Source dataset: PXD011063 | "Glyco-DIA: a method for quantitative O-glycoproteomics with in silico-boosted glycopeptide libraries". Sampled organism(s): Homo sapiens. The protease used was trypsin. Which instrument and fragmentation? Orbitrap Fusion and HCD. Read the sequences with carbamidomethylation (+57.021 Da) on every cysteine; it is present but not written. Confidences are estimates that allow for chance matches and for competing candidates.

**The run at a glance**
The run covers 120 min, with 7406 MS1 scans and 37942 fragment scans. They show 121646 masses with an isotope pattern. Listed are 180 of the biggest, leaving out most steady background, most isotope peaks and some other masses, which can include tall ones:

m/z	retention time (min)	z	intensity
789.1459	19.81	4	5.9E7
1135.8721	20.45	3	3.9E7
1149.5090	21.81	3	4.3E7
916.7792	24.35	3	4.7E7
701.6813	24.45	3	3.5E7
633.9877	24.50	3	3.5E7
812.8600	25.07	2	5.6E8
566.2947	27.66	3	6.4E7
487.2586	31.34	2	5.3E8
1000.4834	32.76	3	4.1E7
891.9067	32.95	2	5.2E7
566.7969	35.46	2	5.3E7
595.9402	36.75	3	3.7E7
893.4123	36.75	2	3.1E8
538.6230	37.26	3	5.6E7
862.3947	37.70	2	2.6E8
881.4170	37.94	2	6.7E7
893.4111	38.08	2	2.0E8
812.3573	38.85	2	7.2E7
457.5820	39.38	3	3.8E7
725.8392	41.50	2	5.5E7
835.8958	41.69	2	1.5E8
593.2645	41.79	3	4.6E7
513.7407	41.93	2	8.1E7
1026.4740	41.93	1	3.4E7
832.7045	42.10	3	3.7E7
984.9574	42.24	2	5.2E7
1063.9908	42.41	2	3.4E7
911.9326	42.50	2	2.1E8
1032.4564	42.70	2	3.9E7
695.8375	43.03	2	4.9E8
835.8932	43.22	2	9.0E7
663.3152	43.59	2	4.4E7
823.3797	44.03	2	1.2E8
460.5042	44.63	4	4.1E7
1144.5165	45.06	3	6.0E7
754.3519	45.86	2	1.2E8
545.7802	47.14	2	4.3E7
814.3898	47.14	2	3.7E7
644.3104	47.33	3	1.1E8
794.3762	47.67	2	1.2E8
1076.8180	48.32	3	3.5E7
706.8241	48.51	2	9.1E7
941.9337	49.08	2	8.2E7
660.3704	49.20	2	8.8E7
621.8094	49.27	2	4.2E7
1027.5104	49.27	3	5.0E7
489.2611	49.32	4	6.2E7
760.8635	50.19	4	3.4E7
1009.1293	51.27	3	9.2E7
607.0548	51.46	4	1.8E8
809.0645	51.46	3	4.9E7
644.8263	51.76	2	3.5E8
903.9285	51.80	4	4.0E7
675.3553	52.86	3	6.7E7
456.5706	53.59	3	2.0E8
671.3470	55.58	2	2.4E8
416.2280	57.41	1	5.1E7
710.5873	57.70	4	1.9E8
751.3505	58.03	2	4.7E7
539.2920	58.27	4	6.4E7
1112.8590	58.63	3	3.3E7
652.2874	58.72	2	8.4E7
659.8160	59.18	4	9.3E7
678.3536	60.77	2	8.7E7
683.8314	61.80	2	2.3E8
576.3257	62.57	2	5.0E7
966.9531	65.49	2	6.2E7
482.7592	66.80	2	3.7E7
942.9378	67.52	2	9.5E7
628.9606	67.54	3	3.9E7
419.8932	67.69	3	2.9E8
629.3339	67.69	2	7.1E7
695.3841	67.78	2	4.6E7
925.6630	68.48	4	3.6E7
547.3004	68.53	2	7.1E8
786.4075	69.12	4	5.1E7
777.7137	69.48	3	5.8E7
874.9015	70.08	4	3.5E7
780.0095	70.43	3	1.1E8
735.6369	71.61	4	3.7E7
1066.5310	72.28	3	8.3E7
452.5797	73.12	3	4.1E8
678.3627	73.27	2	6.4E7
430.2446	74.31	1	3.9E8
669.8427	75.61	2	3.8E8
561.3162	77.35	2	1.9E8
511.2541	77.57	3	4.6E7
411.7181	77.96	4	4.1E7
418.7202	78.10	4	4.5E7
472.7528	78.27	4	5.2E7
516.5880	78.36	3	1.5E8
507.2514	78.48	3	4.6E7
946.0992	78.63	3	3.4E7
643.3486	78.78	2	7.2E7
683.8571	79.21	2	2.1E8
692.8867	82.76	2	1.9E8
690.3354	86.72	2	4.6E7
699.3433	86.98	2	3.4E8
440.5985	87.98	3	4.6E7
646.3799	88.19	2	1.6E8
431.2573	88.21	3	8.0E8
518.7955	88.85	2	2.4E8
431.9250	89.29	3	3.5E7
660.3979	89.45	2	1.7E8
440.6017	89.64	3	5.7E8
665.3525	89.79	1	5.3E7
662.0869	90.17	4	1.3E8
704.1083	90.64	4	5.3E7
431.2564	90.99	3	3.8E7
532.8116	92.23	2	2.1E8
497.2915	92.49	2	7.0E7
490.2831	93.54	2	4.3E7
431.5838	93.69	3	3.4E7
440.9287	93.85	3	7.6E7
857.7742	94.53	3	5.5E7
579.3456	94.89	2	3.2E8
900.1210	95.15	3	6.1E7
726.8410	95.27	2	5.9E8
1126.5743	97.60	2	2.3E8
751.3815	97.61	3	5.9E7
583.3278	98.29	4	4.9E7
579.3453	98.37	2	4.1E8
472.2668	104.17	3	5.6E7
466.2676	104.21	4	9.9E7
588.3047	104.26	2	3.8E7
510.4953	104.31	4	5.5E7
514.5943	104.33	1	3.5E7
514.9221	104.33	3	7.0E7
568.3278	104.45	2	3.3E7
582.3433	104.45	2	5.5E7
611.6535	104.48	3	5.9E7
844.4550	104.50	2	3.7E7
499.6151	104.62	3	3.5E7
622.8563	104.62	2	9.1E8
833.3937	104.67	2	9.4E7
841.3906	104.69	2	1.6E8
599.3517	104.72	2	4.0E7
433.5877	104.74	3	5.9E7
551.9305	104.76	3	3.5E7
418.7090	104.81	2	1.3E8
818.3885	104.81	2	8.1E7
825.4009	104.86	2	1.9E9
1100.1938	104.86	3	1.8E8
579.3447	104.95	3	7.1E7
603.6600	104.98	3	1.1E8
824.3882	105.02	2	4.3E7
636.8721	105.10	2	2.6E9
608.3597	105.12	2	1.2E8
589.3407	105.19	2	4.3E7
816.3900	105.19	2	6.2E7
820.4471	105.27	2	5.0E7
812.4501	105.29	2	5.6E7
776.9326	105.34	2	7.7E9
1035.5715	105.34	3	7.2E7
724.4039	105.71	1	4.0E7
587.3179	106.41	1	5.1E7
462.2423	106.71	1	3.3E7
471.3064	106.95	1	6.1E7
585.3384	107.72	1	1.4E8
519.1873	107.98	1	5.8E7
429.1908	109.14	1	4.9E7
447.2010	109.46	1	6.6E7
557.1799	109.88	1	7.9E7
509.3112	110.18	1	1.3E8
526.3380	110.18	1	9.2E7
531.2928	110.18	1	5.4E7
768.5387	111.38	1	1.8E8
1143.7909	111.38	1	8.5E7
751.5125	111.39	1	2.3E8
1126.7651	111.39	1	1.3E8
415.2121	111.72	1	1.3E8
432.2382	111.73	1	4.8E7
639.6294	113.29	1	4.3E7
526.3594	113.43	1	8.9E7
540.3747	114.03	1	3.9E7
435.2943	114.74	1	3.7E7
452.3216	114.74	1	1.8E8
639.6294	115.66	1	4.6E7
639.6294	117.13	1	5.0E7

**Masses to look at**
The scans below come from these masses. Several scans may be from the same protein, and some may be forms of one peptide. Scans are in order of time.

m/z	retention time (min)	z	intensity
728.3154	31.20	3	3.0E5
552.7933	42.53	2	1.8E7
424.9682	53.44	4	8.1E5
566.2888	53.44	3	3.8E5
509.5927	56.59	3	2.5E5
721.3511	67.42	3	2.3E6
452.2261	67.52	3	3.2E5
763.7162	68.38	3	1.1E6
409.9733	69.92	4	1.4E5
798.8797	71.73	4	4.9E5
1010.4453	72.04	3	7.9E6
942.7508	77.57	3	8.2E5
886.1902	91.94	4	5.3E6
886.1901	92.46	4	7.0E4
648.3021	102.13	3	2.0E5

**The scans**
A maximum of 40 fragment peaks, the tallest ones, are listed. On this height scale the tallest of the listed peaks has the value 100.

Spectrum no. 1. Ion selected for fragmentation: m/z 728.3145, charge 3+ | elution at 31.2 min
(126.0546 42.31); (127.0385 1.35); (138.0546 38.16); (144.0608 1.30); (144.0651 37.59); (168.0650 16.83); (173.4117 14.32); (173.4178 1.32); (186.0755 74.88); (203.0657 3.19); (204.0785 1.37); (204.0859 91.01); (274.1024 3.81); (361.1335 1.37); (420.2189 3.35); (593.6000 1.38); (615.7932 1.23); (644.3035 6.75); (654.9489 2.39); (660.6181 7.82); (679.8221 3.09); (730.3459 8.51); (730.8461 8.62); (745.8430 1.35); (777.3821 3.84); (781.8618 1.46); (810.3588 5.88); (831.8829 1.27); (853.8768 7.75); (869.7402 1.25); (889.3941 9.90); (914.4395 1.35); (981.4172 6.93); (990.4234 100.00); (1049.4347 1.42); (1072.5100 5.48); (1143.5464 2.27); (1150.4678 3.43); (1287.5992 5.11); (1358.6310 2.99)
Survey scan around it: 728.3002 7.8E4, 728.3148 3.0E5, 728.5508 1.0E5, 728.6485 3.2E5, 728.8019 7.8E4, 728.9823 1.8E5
ID: SDASCTAGSAGTHSNGVSTGR plus O-linked sugar of composition HexNAc1 (+203.079 Da), site not determined (confidence 90%)
What each peak is:
(126.0546 42.31) = ?; (127.0385 1.35) = ?; (138.0546 38.16) = oxonium HexNAc fragment; (144.0608 1.30) = ?; (144.0651 37.59) = oxonium HexNAc fragment; (168.0650 16.83) = oxonium HexNAc-2H2O; (173.4117 14.32) = ?; (173.4178 1.32) = ?; (186.0755 74.88) = oxonium HexNAc-H2O; (203.0657 3.19) = b2; (204.0785 1.37) = ?; (204.0859 91.01) = oxonium HexNAc; (274.1024 3.81) = b3; (361.1335 1.37) = b4; (420.2189 3.35) = y4; (593.6000 1.38) = ?; (615.7932 1.23) = y13^2; (644.3035 6.75) = y14^2; (654.9489 2.39) = ?; (660.6181 7.82) = Y0^3; (679.8221 3.09) = y15^2; (730.3459 8.51) = y16^2; (730.8461 8.62) = y16^2 M+1; (745.8430 1.35) = ?; (777.3821 3.84) = y8; (781.8618 1.46) = ?; (810.3588 5.88) = y17^2; (831.8829 1.27) = ?; (853.8768 7.75) = y18^2; (869.7402 1.25) = ?; (889.3941 9.90) = y19^2; (914.4395 1.35) = y9; (981.4172 6.93) = ?; (990.4234 100.00) = Y0^2; (1049.4347 1.42) = ?; (1072.5100 5.48) = y11; (1143.5464 2.27) = y12; (1150.4678 3.43) = ?; (1287.5992 5.11) = y14; (1358.6310 2.99) = y15

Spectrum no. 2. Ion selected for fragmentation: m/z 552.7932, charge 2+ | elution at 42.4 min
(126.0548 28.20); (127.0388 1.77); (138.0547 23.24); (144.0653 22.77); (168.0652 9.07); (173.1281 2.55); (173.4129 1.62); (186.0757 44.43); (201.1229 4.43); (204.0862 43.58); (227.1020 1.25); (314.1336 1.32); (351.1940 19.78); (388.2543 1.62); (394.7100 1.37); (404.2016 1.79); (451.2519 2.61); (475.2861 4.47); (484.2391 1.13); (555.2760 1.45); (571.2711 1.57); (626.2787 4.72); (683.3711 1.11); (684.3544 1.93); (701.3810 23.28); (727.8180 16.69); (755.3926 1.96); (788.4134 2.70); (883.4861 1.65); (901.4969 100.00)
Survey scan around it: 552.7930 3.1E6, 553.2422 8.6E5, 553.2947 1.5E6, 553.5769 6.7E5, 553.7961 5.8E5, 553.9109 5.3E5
ID: ISPESGLAK plus O-linked sugar of composition HexNAc1 (+203.079 Da), site not determined (confidence 90%)
What each peak is:
(126.0548 28.20) = ?; (127.0388 1.77) = ?; (138.0547 23.24) = oxonium HexNAc fragment; (144.0653 22.77) = oxonium HexNAc fragment; (168.0652 9.07) = oxonium HexNAc-2H2O; (173.1281 2.55) = a2; (173.4129 1.62) = ?; (186.0757 44.43) = oxonium HexNAc-H2O; (201.1229 4.43) = b2; (204.0862 43.58) = oxonium HexNAc; (227.1020 1.25) = internal PE; (314.1336 1.32) = internal SPE; (351.1940 19.78) = y7^2; (388.2543 1.62) = y4; (394.7100 1.37) = y8^2; (404.2016 1.79) = ?; (451.2519 2.61) = Y0^2; (475.2861 4.47) = y5; (484.2391 1.13) = internal PESGL; (555.2760 1.45) = internal PESGLA; (571.2711 1.57) = b6; (626.2787 4.72) = ?; (683.3711 1.11) = y7-H2O; (684.3544 1.93) = b7; (701.3810 23.28) = y7; (727.8180 16.69) = ?; (755.3926 1.96) = b8; (788.4134 2.70) = y8; (883.4861 1.65) = ?; (901.4969 100.00) = Y0

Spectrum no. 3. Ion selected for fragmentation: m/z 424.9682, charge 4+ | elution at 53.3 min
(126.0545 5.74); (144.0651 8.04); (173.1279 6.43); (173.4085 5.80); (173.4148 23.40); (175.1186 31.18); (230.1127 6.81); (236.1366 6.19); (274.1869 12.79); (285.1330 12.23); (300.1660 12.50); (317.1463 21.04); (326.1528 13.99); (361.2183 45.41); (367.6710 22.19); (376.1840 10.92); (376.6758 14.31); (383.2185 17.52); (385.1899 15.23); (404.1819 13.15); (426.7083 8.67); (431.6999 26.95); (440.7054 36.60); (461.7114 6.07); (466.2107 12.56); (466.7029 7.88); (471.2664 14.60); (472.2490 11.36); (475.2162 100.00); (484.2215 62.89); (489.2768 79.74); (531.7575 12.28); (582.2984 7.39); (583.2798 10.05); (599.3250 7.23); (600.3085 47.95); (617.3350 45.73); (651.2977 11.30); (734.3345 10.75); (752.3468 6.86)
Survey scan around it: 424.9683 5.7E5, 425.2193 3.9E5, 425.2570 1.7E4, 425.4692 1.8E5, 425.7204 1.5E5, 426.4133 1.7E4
ID: HFHTQTQSLQQSVR (confidence 99%)
What each peak is:
(126.0545 5.74) = ?; (144.0651 8.04) = ?; (173.1279 6.43) = ?; (173.4085 5.80) = ?; (173.4148 23.40) = ?; (175.1186 31.18) = y1; (230.1127 6.81) = internal TQ; (236.1366 6.19) = y4-H2O^2; (274.1869 12.79) = y2; (285.1330 12.23) = b2; (300.1660 12.50) = y5-H2O^2; (317.1463 21.04) = b5-H2O^2; (326.1528 13.99) = b5^2; (361.2183 45.41) = y3; (367.6710 22.19) = b6-H2O^2; (376.1840 10.92) = ?; (376.6758 14.31) = b6^2; (383.2185 17.52) = ?; (385.1899 15.23) = ?; (404.1819 13.15) = b3-H2O; (426.7083 8.67) = ?; (431.6999 26.95) = b7-H2O^2; (440.7054 36.60) = b7^2; (461.7114 6.07) = ?; (466.2107 12.56) = ?; (466.7029 7.88) = ?; (471.2664 14.60) = y4-H2O; (472.2490 11.36) = y4-NH3; (475.2162 100.00) = b8-H2O^2; (484.2215 62.89) = b8^2; (489.2768 79.74) = y4; (531.7575 12.28) = b9-H2O^2; (582.2984 7.39) = ?; (583.2798 10.05) = ?; (599.3250 7.23) = y5-H2O; (600.3085 47.95) = y5-NH3; (617.3350 45.73) = y5; (651.2977 11.30) = b5; (734.3345 10.75) = b6-H2O; (752.3468 6.86) = b6

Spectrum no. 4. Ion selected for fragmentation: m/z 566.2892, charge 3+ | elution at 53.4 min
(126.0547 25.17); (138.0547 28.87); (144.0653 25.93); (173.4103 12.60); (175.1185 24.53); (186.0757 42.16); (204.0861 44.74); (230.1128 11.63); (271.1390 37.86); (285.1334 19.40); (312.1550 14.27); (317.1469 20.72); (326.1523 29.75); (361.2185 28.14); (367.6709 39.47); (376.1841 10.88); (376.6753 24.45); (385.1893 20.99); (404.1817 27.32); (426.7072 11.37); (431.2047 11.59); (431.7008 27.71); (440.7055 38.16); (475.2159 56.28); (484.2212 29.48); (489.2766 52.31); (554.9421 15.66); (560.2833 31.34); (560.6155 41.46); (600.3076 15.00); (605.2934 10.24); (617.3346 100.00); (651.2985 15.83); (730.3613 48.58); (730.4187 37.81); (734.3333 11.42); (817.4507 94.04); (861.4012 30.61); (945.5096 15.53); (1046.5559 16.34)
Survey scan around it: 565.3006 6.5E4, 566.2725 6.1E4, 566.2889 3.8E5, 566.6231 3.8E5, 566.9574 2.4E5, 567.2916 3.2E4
Same neutral mass as scan 3, in a different charge state and at about the same time. Recurring here: scan 3's b5^2, b6^2, b7^2, b8^2, y1, y3, y4 and y5.
ID: HFHTQTQSLQQSVR (confidence 99%)
What each peak is:
(126.0547 25.17) = ?; (138.0547 28.87) = ?; (144.0653 25.93) = ?; (173.4103 12.60) = ?; (175.1185 24.53) = y1; (186.0757 42.16) = ?; (204.0861 44.74) = ?; (230.1128 11.63) = internal TQ; (271.1390 37.86) = ?; (285.1334 19.40) = b2; (312.1550 14.27) = ?; (317.1469 20.72) = b5-H2O^2; (326.1523 29.75) = b5^2; (361.2185 28.14) = y3; (367.6709 39.47) = b6-H2O^2; (376.1841 10.88) = ?; (376.6753 24.45) = b6^2; (385.1893 20.99) = ?; (404.1817 27.32) = b3-H2O; (426.7072 11.37) = ?; (431.2047 11.59) = ?; (431.7008 27.71) = b7-H2O^2; (440.7055 38.16) = b7^2; (475.2159 56.28) = b8-H2O^2; (484.2212 29.48) = b8^2; (489.2766 52.31) = y4; (554.9421 15.66) = ?; (560.2833 31.34) = prec-H2O^3; (560.6155 41.46) = prec-NH3^3; (600.3076 15.00) = y5-NH3; (605.2934 10.24) = ?; (617.3346 100.00) = y5; (651.2985 15.83) = b5; (730.3613 48.58) = ?; (730.4187 37.81) = y6; (734.3333 11.42) = b6-H2O; (817.4507 94.04) = y7; (861.4012 30.61) = ?; (945.5096 15.53) = y8; (1046.5559 16.34) = y9

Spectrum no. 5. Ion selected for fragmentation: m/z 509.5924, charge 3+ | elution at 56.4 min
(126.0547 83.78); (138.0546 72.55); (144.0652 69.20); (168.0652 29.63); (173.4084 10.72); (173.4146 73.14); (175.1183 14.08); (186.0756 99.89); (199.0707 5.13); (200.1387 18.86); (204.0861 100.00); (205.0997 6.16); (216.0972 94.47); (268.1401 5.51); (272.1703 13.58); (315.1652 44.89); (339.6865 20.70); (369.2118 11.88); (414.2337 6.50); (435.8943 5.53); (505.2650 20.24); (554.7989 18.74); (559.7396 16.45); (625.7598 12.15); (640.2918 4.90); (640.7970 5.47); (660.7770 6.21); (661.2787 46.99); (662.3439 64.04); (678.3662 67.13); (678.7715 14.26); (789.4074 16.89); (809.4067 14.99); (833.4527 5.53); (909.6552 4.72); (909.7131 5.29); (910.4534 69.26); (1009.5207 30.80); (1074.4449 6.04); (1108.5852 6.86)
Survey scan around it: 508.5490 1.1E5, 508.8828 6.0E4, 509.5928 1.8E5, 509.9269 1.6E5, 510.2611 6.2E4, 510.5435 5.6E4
ID: TNVVTMPTAHPR and O-linked sugar of composition HexNAc1 (+203.079 Da), position not fixed by the fragments (confidence 90%)
What each peak is:
(126.0547 83.78) = ?; (138.0546 72.55) = oxonium HexNAc fragment; (144.0652 69.20) = oxonium HexNAc fragment; (168.0652 29.63) = oxonium HexNAc-2H2O; (173.4084 10.72) = ?; (173.4146 73.14) = ?; (175.1183 14.08) = y1; (186.0756 99.89) = oxonium HexNAc-H2O; (199.0707 5.13) = b2-NH3; (200.1387 18.86) = ?; (204.0861 100.00) = oxonium HexNAc; (205.0997 6.16) = ?; (216.0972 94.47) = b2; (268.1401 5.51) = ?; (272.1703 13.58) = y2; (315.1652 44.89) = b3; (339.6865 20.70) = y6^2; (369.2118 11.88) = ?; (414.2337 6.50) = b4; (435.8943 5.53) = ?; (505.2650 20.24) = y9^2; (554.7989 18.74) = y10^2; (559.7396 16.45) = ?; (625.7598 12.15) = ?; (640.2918 4.90) = ?; (640.7970 5.47) = ?; (660.7770 6.21) = ?; (661.2787 46.99) = ?; (662.3439 64.04) = Y0^2; (678.3662 67.13) = y6; (678.7715 14.26) = ?; (789.4074 16.89) = ?; (809.4067 14.99) = y7; (833.4527 5.53) = ?; (909.6552 4.72) = ?; (909.7131 5.29) = ?; (910.4534 69.26) = y8; (1009.5207 30.80) = y9; (1074.4449 6.04) = ?; (1108.5852 6.86) = y10

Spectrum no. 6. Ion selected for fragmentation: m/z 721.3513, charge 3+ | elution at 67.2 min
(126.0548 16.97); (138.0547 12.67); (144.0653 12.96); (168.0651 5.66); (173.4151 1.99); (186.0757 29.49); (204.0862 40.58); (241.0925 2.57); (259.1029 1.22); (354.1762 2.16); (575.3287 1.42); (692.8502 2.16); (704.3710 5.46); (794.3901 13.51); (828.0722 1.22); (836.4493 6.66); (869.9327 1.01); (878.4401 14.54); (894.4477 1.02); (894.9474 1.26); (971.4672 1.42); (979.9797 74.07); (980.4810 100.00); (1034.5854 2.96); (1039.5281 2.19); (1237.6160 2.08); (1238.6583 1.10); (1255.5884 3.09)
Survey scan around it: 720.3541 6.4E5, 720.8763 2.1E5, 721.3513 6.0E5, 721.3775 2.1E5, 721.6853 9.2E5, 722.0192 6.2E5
ID: no reliable match

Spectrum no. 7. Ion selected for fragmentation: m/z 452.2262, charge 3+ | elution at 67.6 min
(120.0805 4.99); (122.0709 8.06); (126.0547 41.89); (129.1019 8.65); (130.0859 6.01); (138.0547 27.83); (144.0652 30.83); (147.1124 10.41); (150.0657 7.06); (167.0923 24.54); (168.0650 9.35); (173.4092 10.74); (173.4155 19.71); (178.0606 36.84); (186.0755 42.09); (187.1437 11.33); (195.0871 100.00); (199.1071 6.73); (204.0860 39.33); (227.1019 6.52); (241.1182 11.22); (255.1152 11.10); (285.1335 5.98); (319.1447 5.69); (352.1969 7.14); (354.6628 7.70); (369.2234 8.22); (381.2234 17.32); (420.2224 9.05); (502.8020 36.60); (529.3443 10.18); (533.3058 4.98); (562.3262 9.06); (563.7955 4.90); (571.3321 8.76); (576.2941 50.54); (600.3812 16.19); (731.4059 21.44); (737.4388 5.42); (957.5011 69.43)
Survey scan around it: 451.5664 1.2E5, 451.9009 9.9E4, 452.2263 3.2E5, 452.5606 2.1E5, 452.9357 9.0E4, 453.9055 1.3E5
ID: GHPEPTISWK, carrying O-linked sugar of composition HexNAc1 (+203.079 Da) at an undetermined site (confidence 90%)
What each peak is:
(120.0805 4.99) = ?; (122.0709 8.06) = ?; (126.0547 41.89) = ?; (129.1019 8.65) = y1-H2O; (130.0859 6.01) = y1-NH3; (138.0547 27.83) = oxonium HexNAc fragment; (144.0652 30.83) = oxonium HexNAc fragment; (147.1124 10.41) = y1; (150.0657 7.06) = ?; (167.0923 24.54) = a2; (168.0650 9.35) = oxonium HexNAc-2H2O; (173.4092 10.74) = ?; (173.4155 19.71) = ?; (178.0606 36.84) = ?; (186.0755 42.09) = oxonium HexNAc-H2O; (187.1437 11.33) = ?; (195.0871 100.00) = b2; (199.1071 6.73) = internal PT; (204.0860 39.33) = oxonium HexNAc; (227.1019 6.52) = internal PE; (241.1182 11.22) = ?; (255.1152 11.10) = ?; (285.1335 5.98) = ?; (319.1447 5.69) = ?; (352.1969 7.14) = ?; (354.6628 7.70) = ?; (369.2234 8.22) = ?; (381.2234 17.32) = ?; (420.2224 9.05) = y3; (502.8020 36.60) = ?; (529.3443 10.18) = ?; (533.3058 4.98) = y4; (562.3262 9.06) = ?; (563.7955 4.90) = ?; (571.3321 8.76) = ?; (576.2941 50.54) = Y0^2; (600.3812 16.19) = ?; (731.4059 21.44) = y6; (737.4388 5.42) = ?; (957.5011 69.43) = y8

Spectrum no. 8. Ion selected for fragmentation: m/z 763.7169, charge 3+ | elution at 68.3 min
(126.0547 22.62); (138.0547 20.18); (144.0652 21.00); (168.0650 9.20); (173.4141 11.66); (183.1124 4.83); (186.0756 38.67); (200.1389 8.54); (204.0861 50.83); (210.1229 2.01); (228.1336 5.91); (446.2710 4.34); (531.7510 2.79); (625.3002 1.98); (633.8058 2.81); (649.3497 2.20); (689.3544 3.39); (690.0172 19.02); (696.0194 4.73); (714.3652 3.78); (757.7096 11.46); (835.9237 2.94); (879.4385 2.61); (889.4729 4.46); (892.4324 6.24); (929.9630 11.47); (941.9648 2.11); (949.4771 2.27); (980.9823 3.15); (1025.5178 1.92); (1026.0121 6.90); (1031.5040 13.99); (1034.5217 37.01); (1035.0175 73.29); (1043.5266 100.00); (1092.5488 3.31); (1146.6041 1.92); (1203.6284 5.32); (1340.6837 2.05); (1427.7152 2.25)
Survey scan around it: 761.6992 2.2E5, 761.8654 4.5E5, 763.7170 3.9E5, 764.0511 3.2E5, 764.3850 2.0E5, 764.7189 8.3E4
ID: QVTSSGVSHGGTVSLQDAVTR, carrying O-linked sugar of composition HexNAc1 (+203.079 Da) at an undetermined site (confidence 90%)
What each peak is:
(126.0547 22.62) = ?; (138.0547 20.18) = oxonium HexNAc fragment; (144.0652 21.00) = oxonium HexNAc fragment; (168.0650 9.20) = oxonium HexNAc-2H2O; (173.4141 11.66) = ?; (183.1124 4.83) = ?; (186.0756 38.67) = oxonium HexNAc-H2O; (200.1389 8.54) = a2; (204.0861 50.83) = oxonium HexNAc; (210.1229 2.01) = b2-H2O; (228.1336 5.91) = b2; (446.2710 4.34) = y4; (531.7510 2.79) = ?; (625.3002 1.98) = ?; (633.8058 2.81) = b14-H2O^2; (649.3497 2.20) = ?; (689.3544 3.39) = y6; (690.0172 19.02) = ?; (696.0194 4.73) = Y0^3; (714.3652 3.78) = y14^2; (757.7096 11.46) = ?; (835.9237 2.94) = y17^2; (879.4385 2.61) = y18^2; (889.4729 4.46) = y8; (892.4324 6.24) = ?; (929.9630 11.47) = y19^2; (941.9648 2.11) = ?; (949.4771 2.27) = ?; (980.9823 3.15) = ?; (1025.5178 1.92) = ?; (1026.0121 6.90) = ?; (1031.5040 13.99) = ?; (1034.5217 37.01) = ?; (1035.0175 73.29) = ?; (1043.5266 100.00) = Y0^2; (1092.5488 3.31) = ?; (1146.6041 1.92) = y11; (1203.6284 5.32) = y12; (1340.6837 2.05) = y13; (1427.7152 2.25) = y14

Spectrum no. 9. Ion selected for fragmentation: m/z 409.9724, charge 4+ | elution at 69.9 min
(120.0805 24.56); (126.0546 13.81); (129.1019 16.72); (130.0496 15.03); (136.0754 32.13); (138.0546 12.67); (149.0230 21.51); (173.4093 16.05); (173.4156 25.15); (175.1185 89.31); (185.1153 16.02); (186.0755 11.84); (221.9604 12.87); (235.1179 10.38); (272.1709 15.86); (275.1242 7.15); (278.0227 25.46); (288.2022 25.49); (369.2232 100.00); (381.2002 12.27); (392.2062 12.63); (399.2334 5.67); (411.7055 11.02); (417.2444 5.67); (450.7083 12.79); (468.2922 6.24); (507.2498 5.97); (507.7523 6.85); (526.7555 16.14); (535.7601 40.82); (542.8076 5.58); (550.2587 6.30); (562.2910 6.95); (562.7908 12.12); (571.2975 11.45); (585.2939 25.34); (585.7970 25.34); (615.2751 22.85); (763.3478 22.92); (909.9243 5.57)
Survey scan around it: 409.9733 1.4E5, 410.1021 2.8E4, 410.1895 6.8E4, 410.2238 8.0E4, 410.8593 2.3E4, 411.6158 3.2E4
ID: HPEVYHHLGVVPPR (confidence 99%)
What each peak is:
(120.0805 24.56) = ?; (126.0546 13.81) = ?; (129.1019 16.72) = ?; (130.0496 15.03) = ?; (136.0754 32.13) = imm(Y); (138.0546 12.67) = ?; (149.0230 21.51) = ?; (173.4093 16.05) = ?; (173.4156 25.15) = ?; (175.1185 89.31) = y1; (185.1153 16.02) = y3^2; (186.0755 11.84) = ?; (221.9604 12.87) = ?; (235.1179 10.38) = b2; (272.1709 15.86) = y2; (275.1242 7.15) = internal HH; (278.0227 25.46) = ?; (288.2022 25.49) = ?; (369.2232 100.00) = y3; (381.2002 12.27) = ?; (392.2062 12.63) = ?; (399.2334 5.67) = ?; (411.7055 11.02) = ?; (417.2444 5.67) = ?; (450.7083 12.79) = b7^2; (468.2922 6.24) = y4; (507.2498 5.97) = b8^2; (507.7523 6.85) = b8^2 M+1; (526.7555 16.14) = b9-H2O^2; (535.7601 40.82) = b9^2; (542.8076 5.58) = ?; (550.2587 6.30) = ?; (562.2910 6.95) = ?; (562.7908 12.12) = ?; (571.2975 11.45) = ?; (585.2939 25.34) = b10^2; (585.7970 25.34) = b10^2 M+1; (615.2751 22.85) = ?; (763.3478 22.92) = b6; (909.9243 5.57) = ?

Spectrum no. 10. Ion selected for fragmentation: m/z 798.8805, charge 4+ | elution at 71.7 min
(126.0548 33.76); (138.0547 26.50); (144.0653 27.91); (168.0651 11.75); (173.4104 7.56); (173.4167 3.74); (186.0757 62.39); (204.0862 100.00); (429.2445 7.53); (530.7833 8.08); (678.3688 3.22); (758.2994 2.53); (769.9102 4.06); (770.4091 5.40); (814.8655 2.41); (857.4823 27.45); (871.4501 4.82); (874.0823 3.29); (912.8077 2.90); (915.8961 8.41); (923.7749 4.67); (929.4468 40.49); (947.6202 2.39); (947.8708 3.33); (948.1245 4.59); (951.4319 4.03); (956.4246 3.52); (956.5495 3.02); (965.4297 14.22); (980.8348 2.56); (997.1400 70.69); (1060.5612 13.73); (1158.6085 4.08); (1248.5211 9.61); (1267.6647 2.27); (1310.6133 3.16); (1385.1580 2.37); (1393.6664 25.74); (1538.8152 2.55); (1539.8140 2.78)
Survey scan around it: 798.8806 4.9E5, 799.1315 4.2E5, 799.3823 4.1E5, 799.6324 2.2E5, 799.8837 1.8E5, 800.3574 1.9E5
ID: not identified

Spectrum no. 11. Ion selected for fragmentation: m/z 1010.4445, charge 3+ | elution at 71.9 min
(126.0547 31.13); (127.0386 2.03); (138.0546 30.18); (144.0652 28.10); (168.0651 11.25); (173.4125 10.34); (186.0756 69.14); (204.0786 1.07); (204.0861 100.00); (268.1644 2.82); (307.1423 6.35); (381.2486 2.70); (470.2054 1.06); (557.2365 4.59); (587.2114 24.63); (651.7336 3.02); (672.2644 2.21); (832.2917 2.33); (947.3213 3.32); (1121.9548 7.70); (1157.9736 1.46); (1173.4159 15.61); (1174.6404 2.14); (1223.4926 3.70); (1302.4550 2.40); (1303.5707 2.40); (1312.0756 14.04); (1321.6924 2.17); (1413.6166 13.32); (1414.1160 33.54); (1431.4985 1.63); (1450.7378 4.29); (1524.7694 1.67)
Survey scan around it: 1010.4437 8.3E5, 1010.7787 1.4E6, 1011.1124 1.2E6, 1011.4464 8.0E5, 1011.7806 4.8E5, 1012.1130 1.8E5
ID: IPVAPPTTAASSVEEPEDCDSYCK with O-linked sugar of composition HexNAc2 (+406.159 Da); the site is not settled (confidence 90%)
What each peak is:
(126.0547 31.13) = ?; (127.0386 2.03) = ?; (138.0546 30.18) = oxonium HexNAc fragment; (144.0652 28.10) = oxonium HexNAc fragment; (168.0651 11.25) = oxonium HexNAc-2H2O; (173.4125 10.34) = ?; (186.0756 69.14) = oxonium HexNAc-H2O; (204.0786 1.07) = ?; (204.0861 100.00) = oxonium HexNAc; (268.1644 2.82) = internal PVA; (307.1423 6.35) = y2; (381.2486 2.70) = b4; (470.2054 1.06) = y3; (557.2365 4.59) = y4; (587.2114 24.63) = y9^2; (651.7336 3.02) = y10^2; (672.2644 2.21) = y5; (832.2917 2.33) = y6; (947.3213 3.32) = y7; (1121.9548 7.70) = y20^2; (1157.9736 1.46) = ?; (1173.4159 15.61) = y9; (1174.6404 2.14) = b13-H2O; (1223.4926 3.70) = ?; (1302.4550 2.40) = y10; (1303.5707 2.40) = ?; (1312.0756 14.04) = Y0^2; (1321.6924 2.17) = b14; (1413.6166 13.32) = Y1^2; (1414.1160 33.54) = Y1^2 M+1; (1431.4985 1.63) = y11; (1450.7378 4.29) = b15; (1524.7694 1.67) = ?

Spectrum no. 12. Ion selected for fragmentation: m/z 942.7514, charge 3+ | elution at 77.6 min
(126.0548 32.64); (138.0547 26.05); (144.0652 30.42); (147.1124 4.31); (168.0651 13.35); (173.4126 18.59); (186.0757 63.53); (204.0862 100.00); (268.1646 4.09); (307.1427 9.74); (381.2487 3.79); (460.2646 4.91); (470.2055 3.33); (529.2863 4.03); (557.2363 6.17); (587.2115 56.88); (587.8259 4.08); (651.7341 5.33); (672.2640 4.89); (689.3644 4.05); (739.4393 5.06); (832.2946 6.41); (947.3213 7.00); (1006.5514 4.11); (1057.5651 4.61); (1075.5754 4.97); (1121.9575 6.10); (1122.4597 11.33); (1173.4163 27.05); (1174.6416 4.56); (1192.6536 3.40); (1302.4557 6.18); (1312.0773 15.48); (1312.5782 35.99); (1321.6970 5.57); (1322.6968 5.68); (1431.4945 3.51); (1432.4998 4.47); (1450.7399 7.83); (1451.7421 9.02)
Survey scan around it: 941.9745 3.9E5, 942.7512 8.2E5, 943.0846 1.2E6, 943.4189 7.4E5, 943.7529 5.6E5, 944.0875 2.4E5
ID: IPVAPPTTAASSVEEPEDCDSYCK + O-linked sugar of composition HexNAc1 (+203.079 Da) (site open) (confidence 90%)
What each peak is:
(126.0548 32.64) = ?; (138.0547 26.05) = oxonium HexNAc fragment; (144.0652 30.42) = oxonium HexNAc fragment; (147.1124 4.31) = y1; (168.0651 13.35) = oxonium HexNAc-2H2O; (173.4126 18.59) = ?; (186.0757 63.53) = oxonium HexNAc-H2O; (204.0862 100.00) = oxonium HexNAc; (268.1646 4.09) = internal PVA; (307.1427 9.74) = y2; (381.2487 3.79) = b4; (460.2646 4.91) = ?; (470.2055 3.33) = y3; (529.2863 4.03) = ?; (557.2363 6.17) = y4; (587.2115 56.88) = y9^2; (587.8259 4.08) = ?; (651.7341 5.33) = y10^2; (672.2640 4.89) = y5; (689.3644 4.05) = ?; (739.4393 5.06) = ?; (832.2946 6.41) = y6; (947.3213 7.00) = y7; (1006.5514 4.11) = b11; (1057.5651 4.61) = ?; (1075.5754 4.97) = b12-H2O; (1121.9575 6.10) = y20^2; (1122.4597 11.33) = y20^2 M+1; (1173.4163 27.05) = y9; (1174.6416 4.56) = b13-H2O; (1192.6536 3.40) = b13; (1302.4557 6.18) = y10; (1312.0773 15.48) = Y0^2; (1312.5782 35.99) = Y0^2 M+1; (1321.6970 5.57) = b14; (1322.6968 5.68) = b14 M+1; (1431.4945 3.51) = y11; (1432.4998 4.47) = y11 M+1; (1450.7399 7.83) = b15; (1451.7421 9.02) = b15 M+1

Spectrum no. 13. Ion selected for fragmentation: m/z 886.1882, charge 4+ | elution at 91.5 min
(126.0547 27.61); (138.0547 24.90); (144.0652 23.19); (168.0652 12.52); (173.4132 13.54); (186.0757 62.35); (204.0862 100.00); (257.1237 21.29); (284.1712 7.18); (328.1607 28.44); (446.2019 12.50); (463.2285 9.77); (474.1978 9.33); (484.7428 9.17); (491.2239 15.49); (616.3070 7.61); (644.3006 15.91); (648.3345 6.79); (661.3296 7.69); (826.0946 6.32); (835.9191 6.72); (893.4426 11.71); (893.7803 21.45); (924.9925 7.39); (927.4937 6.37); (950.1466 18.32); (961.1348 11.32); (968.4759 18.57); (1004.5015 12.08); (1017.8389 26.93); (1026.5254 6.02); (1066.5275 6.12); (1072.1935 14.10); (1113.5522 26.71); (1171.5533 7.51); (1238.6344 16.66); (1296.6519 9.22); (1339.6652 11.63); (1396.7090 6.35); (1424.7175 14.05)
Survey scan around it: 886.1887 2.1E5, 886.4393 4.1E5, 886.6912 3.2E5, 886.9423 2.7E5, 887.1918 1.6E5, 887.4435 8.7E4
ID: not identified

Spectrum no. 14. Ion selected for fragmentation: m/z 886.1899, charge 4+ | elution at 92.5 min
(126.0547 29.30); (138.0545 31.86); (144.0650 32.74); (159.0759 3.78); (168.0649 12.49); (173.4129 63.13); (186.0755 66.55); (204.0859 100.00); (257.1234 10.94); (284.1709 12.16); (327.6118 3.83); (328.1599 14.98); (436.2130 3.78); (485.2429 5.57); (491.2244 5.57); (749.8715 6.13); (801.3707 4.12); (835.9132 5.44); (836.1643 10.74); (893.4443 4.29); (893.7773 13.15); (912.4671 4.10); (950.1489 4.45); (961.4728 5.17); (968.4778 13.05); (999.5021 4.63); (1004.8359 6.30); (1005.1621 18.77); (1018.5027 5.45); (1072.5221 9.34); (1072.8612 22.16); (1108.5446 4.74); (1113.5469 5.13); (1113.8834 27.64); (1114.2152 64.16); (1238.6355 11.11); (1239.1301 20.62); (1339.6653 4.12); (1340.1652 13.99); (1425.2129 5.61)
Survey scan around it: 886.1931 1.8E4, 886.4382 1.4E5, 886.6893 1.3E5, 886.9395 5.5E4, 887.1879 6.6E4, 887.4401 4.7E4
ID: no confident match

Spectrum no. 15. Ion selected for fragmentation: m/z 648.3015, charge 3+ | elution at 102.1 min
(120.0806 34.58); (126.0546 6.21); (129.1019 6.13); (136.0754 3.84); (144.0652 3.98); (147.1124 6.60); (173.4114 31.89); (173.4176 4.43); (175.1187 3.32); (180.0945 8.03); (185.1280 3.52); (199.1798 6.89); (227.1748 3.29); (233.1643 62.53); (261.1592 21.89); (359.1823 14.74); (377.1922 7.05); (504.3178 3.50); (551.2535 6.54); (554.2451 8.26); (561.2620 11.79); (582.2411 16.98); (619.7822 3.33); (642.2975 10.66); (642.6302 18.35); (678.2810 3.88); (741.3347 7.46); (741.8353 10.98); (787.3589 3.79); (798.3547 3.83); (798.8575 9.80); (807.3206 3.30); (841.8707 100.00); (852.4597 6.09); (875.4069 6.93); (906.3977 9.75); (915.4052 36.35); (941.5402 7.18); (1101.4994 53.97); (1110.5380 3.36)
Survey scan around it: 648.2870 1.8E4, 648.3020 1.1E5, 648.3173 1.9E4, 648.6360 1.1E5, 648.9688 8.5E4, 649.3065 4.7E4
ID: IFSNWGHPEYTCLYR (confidence 99%)
What each peak is:
(120.0806 34.58) = imm(F); (126.0546 6.21) = ?; (129.1019 6.13) = ?; (136.0754 3.84) = imm(Y); (144.0652 3.98) = ?; (147.1124 6.60) = ?; (173.4114 31.89) = ?; (173.4176 4.43) = ?; (175.1187 3.32) = y1; (180.0945 8.03) = ?; (185.1280 3.52) = ?; (199.1798 6.89) = ?; (227.1748 3.29) = ?; (233.1643 62.53) = a2; (261.1592 21.89) = b2; (359.1823 14.74) = ?; (377.1922 7.05) = ?; (504.3178 3.50) = ?; (551.2535 6.54) = y8^2; (554.2451 8.26) = ?; (561.2620 11.79) = ?; (582.2411 16.98) = ?; (619.7822 3.33) = y9^2; (642.2975 10.66) = prec-H2O^3; (642.6302 18.35) = prec-NH3^3; (678.2810 3.88) = ?; (741.3347 7.46) = y11^2; (741.8353 10.98) = y11^2 M+1; (787.3589 3.79) = ?; (798.3547 3.83) = y12^2; (798.8575 9.80) = ?; (807.3206 3.30) = ?; (841.8707 100.00) = y13^2; (852.4597 6.09) = ?; (875.4069 6.93) = y6; (906.3977 9.75) = y14-H2O^2; (915.4052 36.35) = y14^2; (941.5402 7.18) = ?; (1101.4994 53.97) = y8; (1110.5380 3.36) = ?

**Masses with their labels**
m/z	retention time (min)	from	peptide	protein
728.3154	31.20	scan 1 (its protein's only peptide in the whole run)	SDASCTAGSAGTHSNGVSTGR and O-linked sugar of composition HexNAc1 (+203.079 Da), position not fixed by the fragments	P2RX4 (rests on one peptide)
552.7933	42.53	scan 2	ISPESGLAK and O-linked sugar of composition HexNAc1 (+203.079 Da), position not fixed by the fragments	ARMH4
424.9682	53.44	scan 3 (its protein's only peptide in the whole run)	HFHTQTQSLQQSVR	DUSP11 (rests on one peptide)
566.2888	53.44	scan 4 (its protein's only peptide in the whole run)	HFHTQTQSLQQSVR	DUSP11 (rests on one peptide)
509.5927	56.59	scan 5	TNVVTMPTAHPR, carrying O-linked sugar of composition HexNAc1 (+203.079 Da) at an undetermined site	TCOF1
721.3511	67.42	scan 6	unlabelled	-
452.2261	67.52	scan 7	GHPEPTISWK with O-linked sugar of composition HexNAc1 (+203.079 Da) (unlocalised)	ROBO1
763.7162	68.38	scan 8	QVTSSGVSHGGTVSLQDAVTR, carrying O-linked sugar of composition HexNAc1 (+203.079 Da) at an undetermined site	SUN1
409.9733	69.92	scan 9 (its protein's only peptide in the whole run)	HPEVYHHLGVVPPR	NVL (rests on one peptide)
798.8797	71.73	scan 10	unlabelled	-
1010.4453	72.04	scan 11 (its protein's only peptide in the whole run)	IPVAPPTTAASSVEEPEDCDSYCK with O-linked sugar of composition HexNAc2 (+406.159 Da) (unlocalised)	NTN1 (rests on one peptide)
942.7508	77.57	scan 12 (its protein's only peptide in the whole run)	IPVAPPTTAASSVEEPEDCDSYCK with O-linked sugar of composition HexNAc1 (+203.079 Da) (unlocalised)	NTN1 (rests on one peptide)
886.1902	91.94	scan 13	unlabelled	-
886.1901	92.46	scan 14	unlabelled	-
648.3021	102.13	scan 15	IFSNWGHPEYTCLYR	SUN1

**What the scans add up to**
- Scans 8 and 15: 2 peptides of SUN domain-containing protein 1 (SUN1, O94901). These scans cover residues 110-130 and 762-776 of its 785 residues.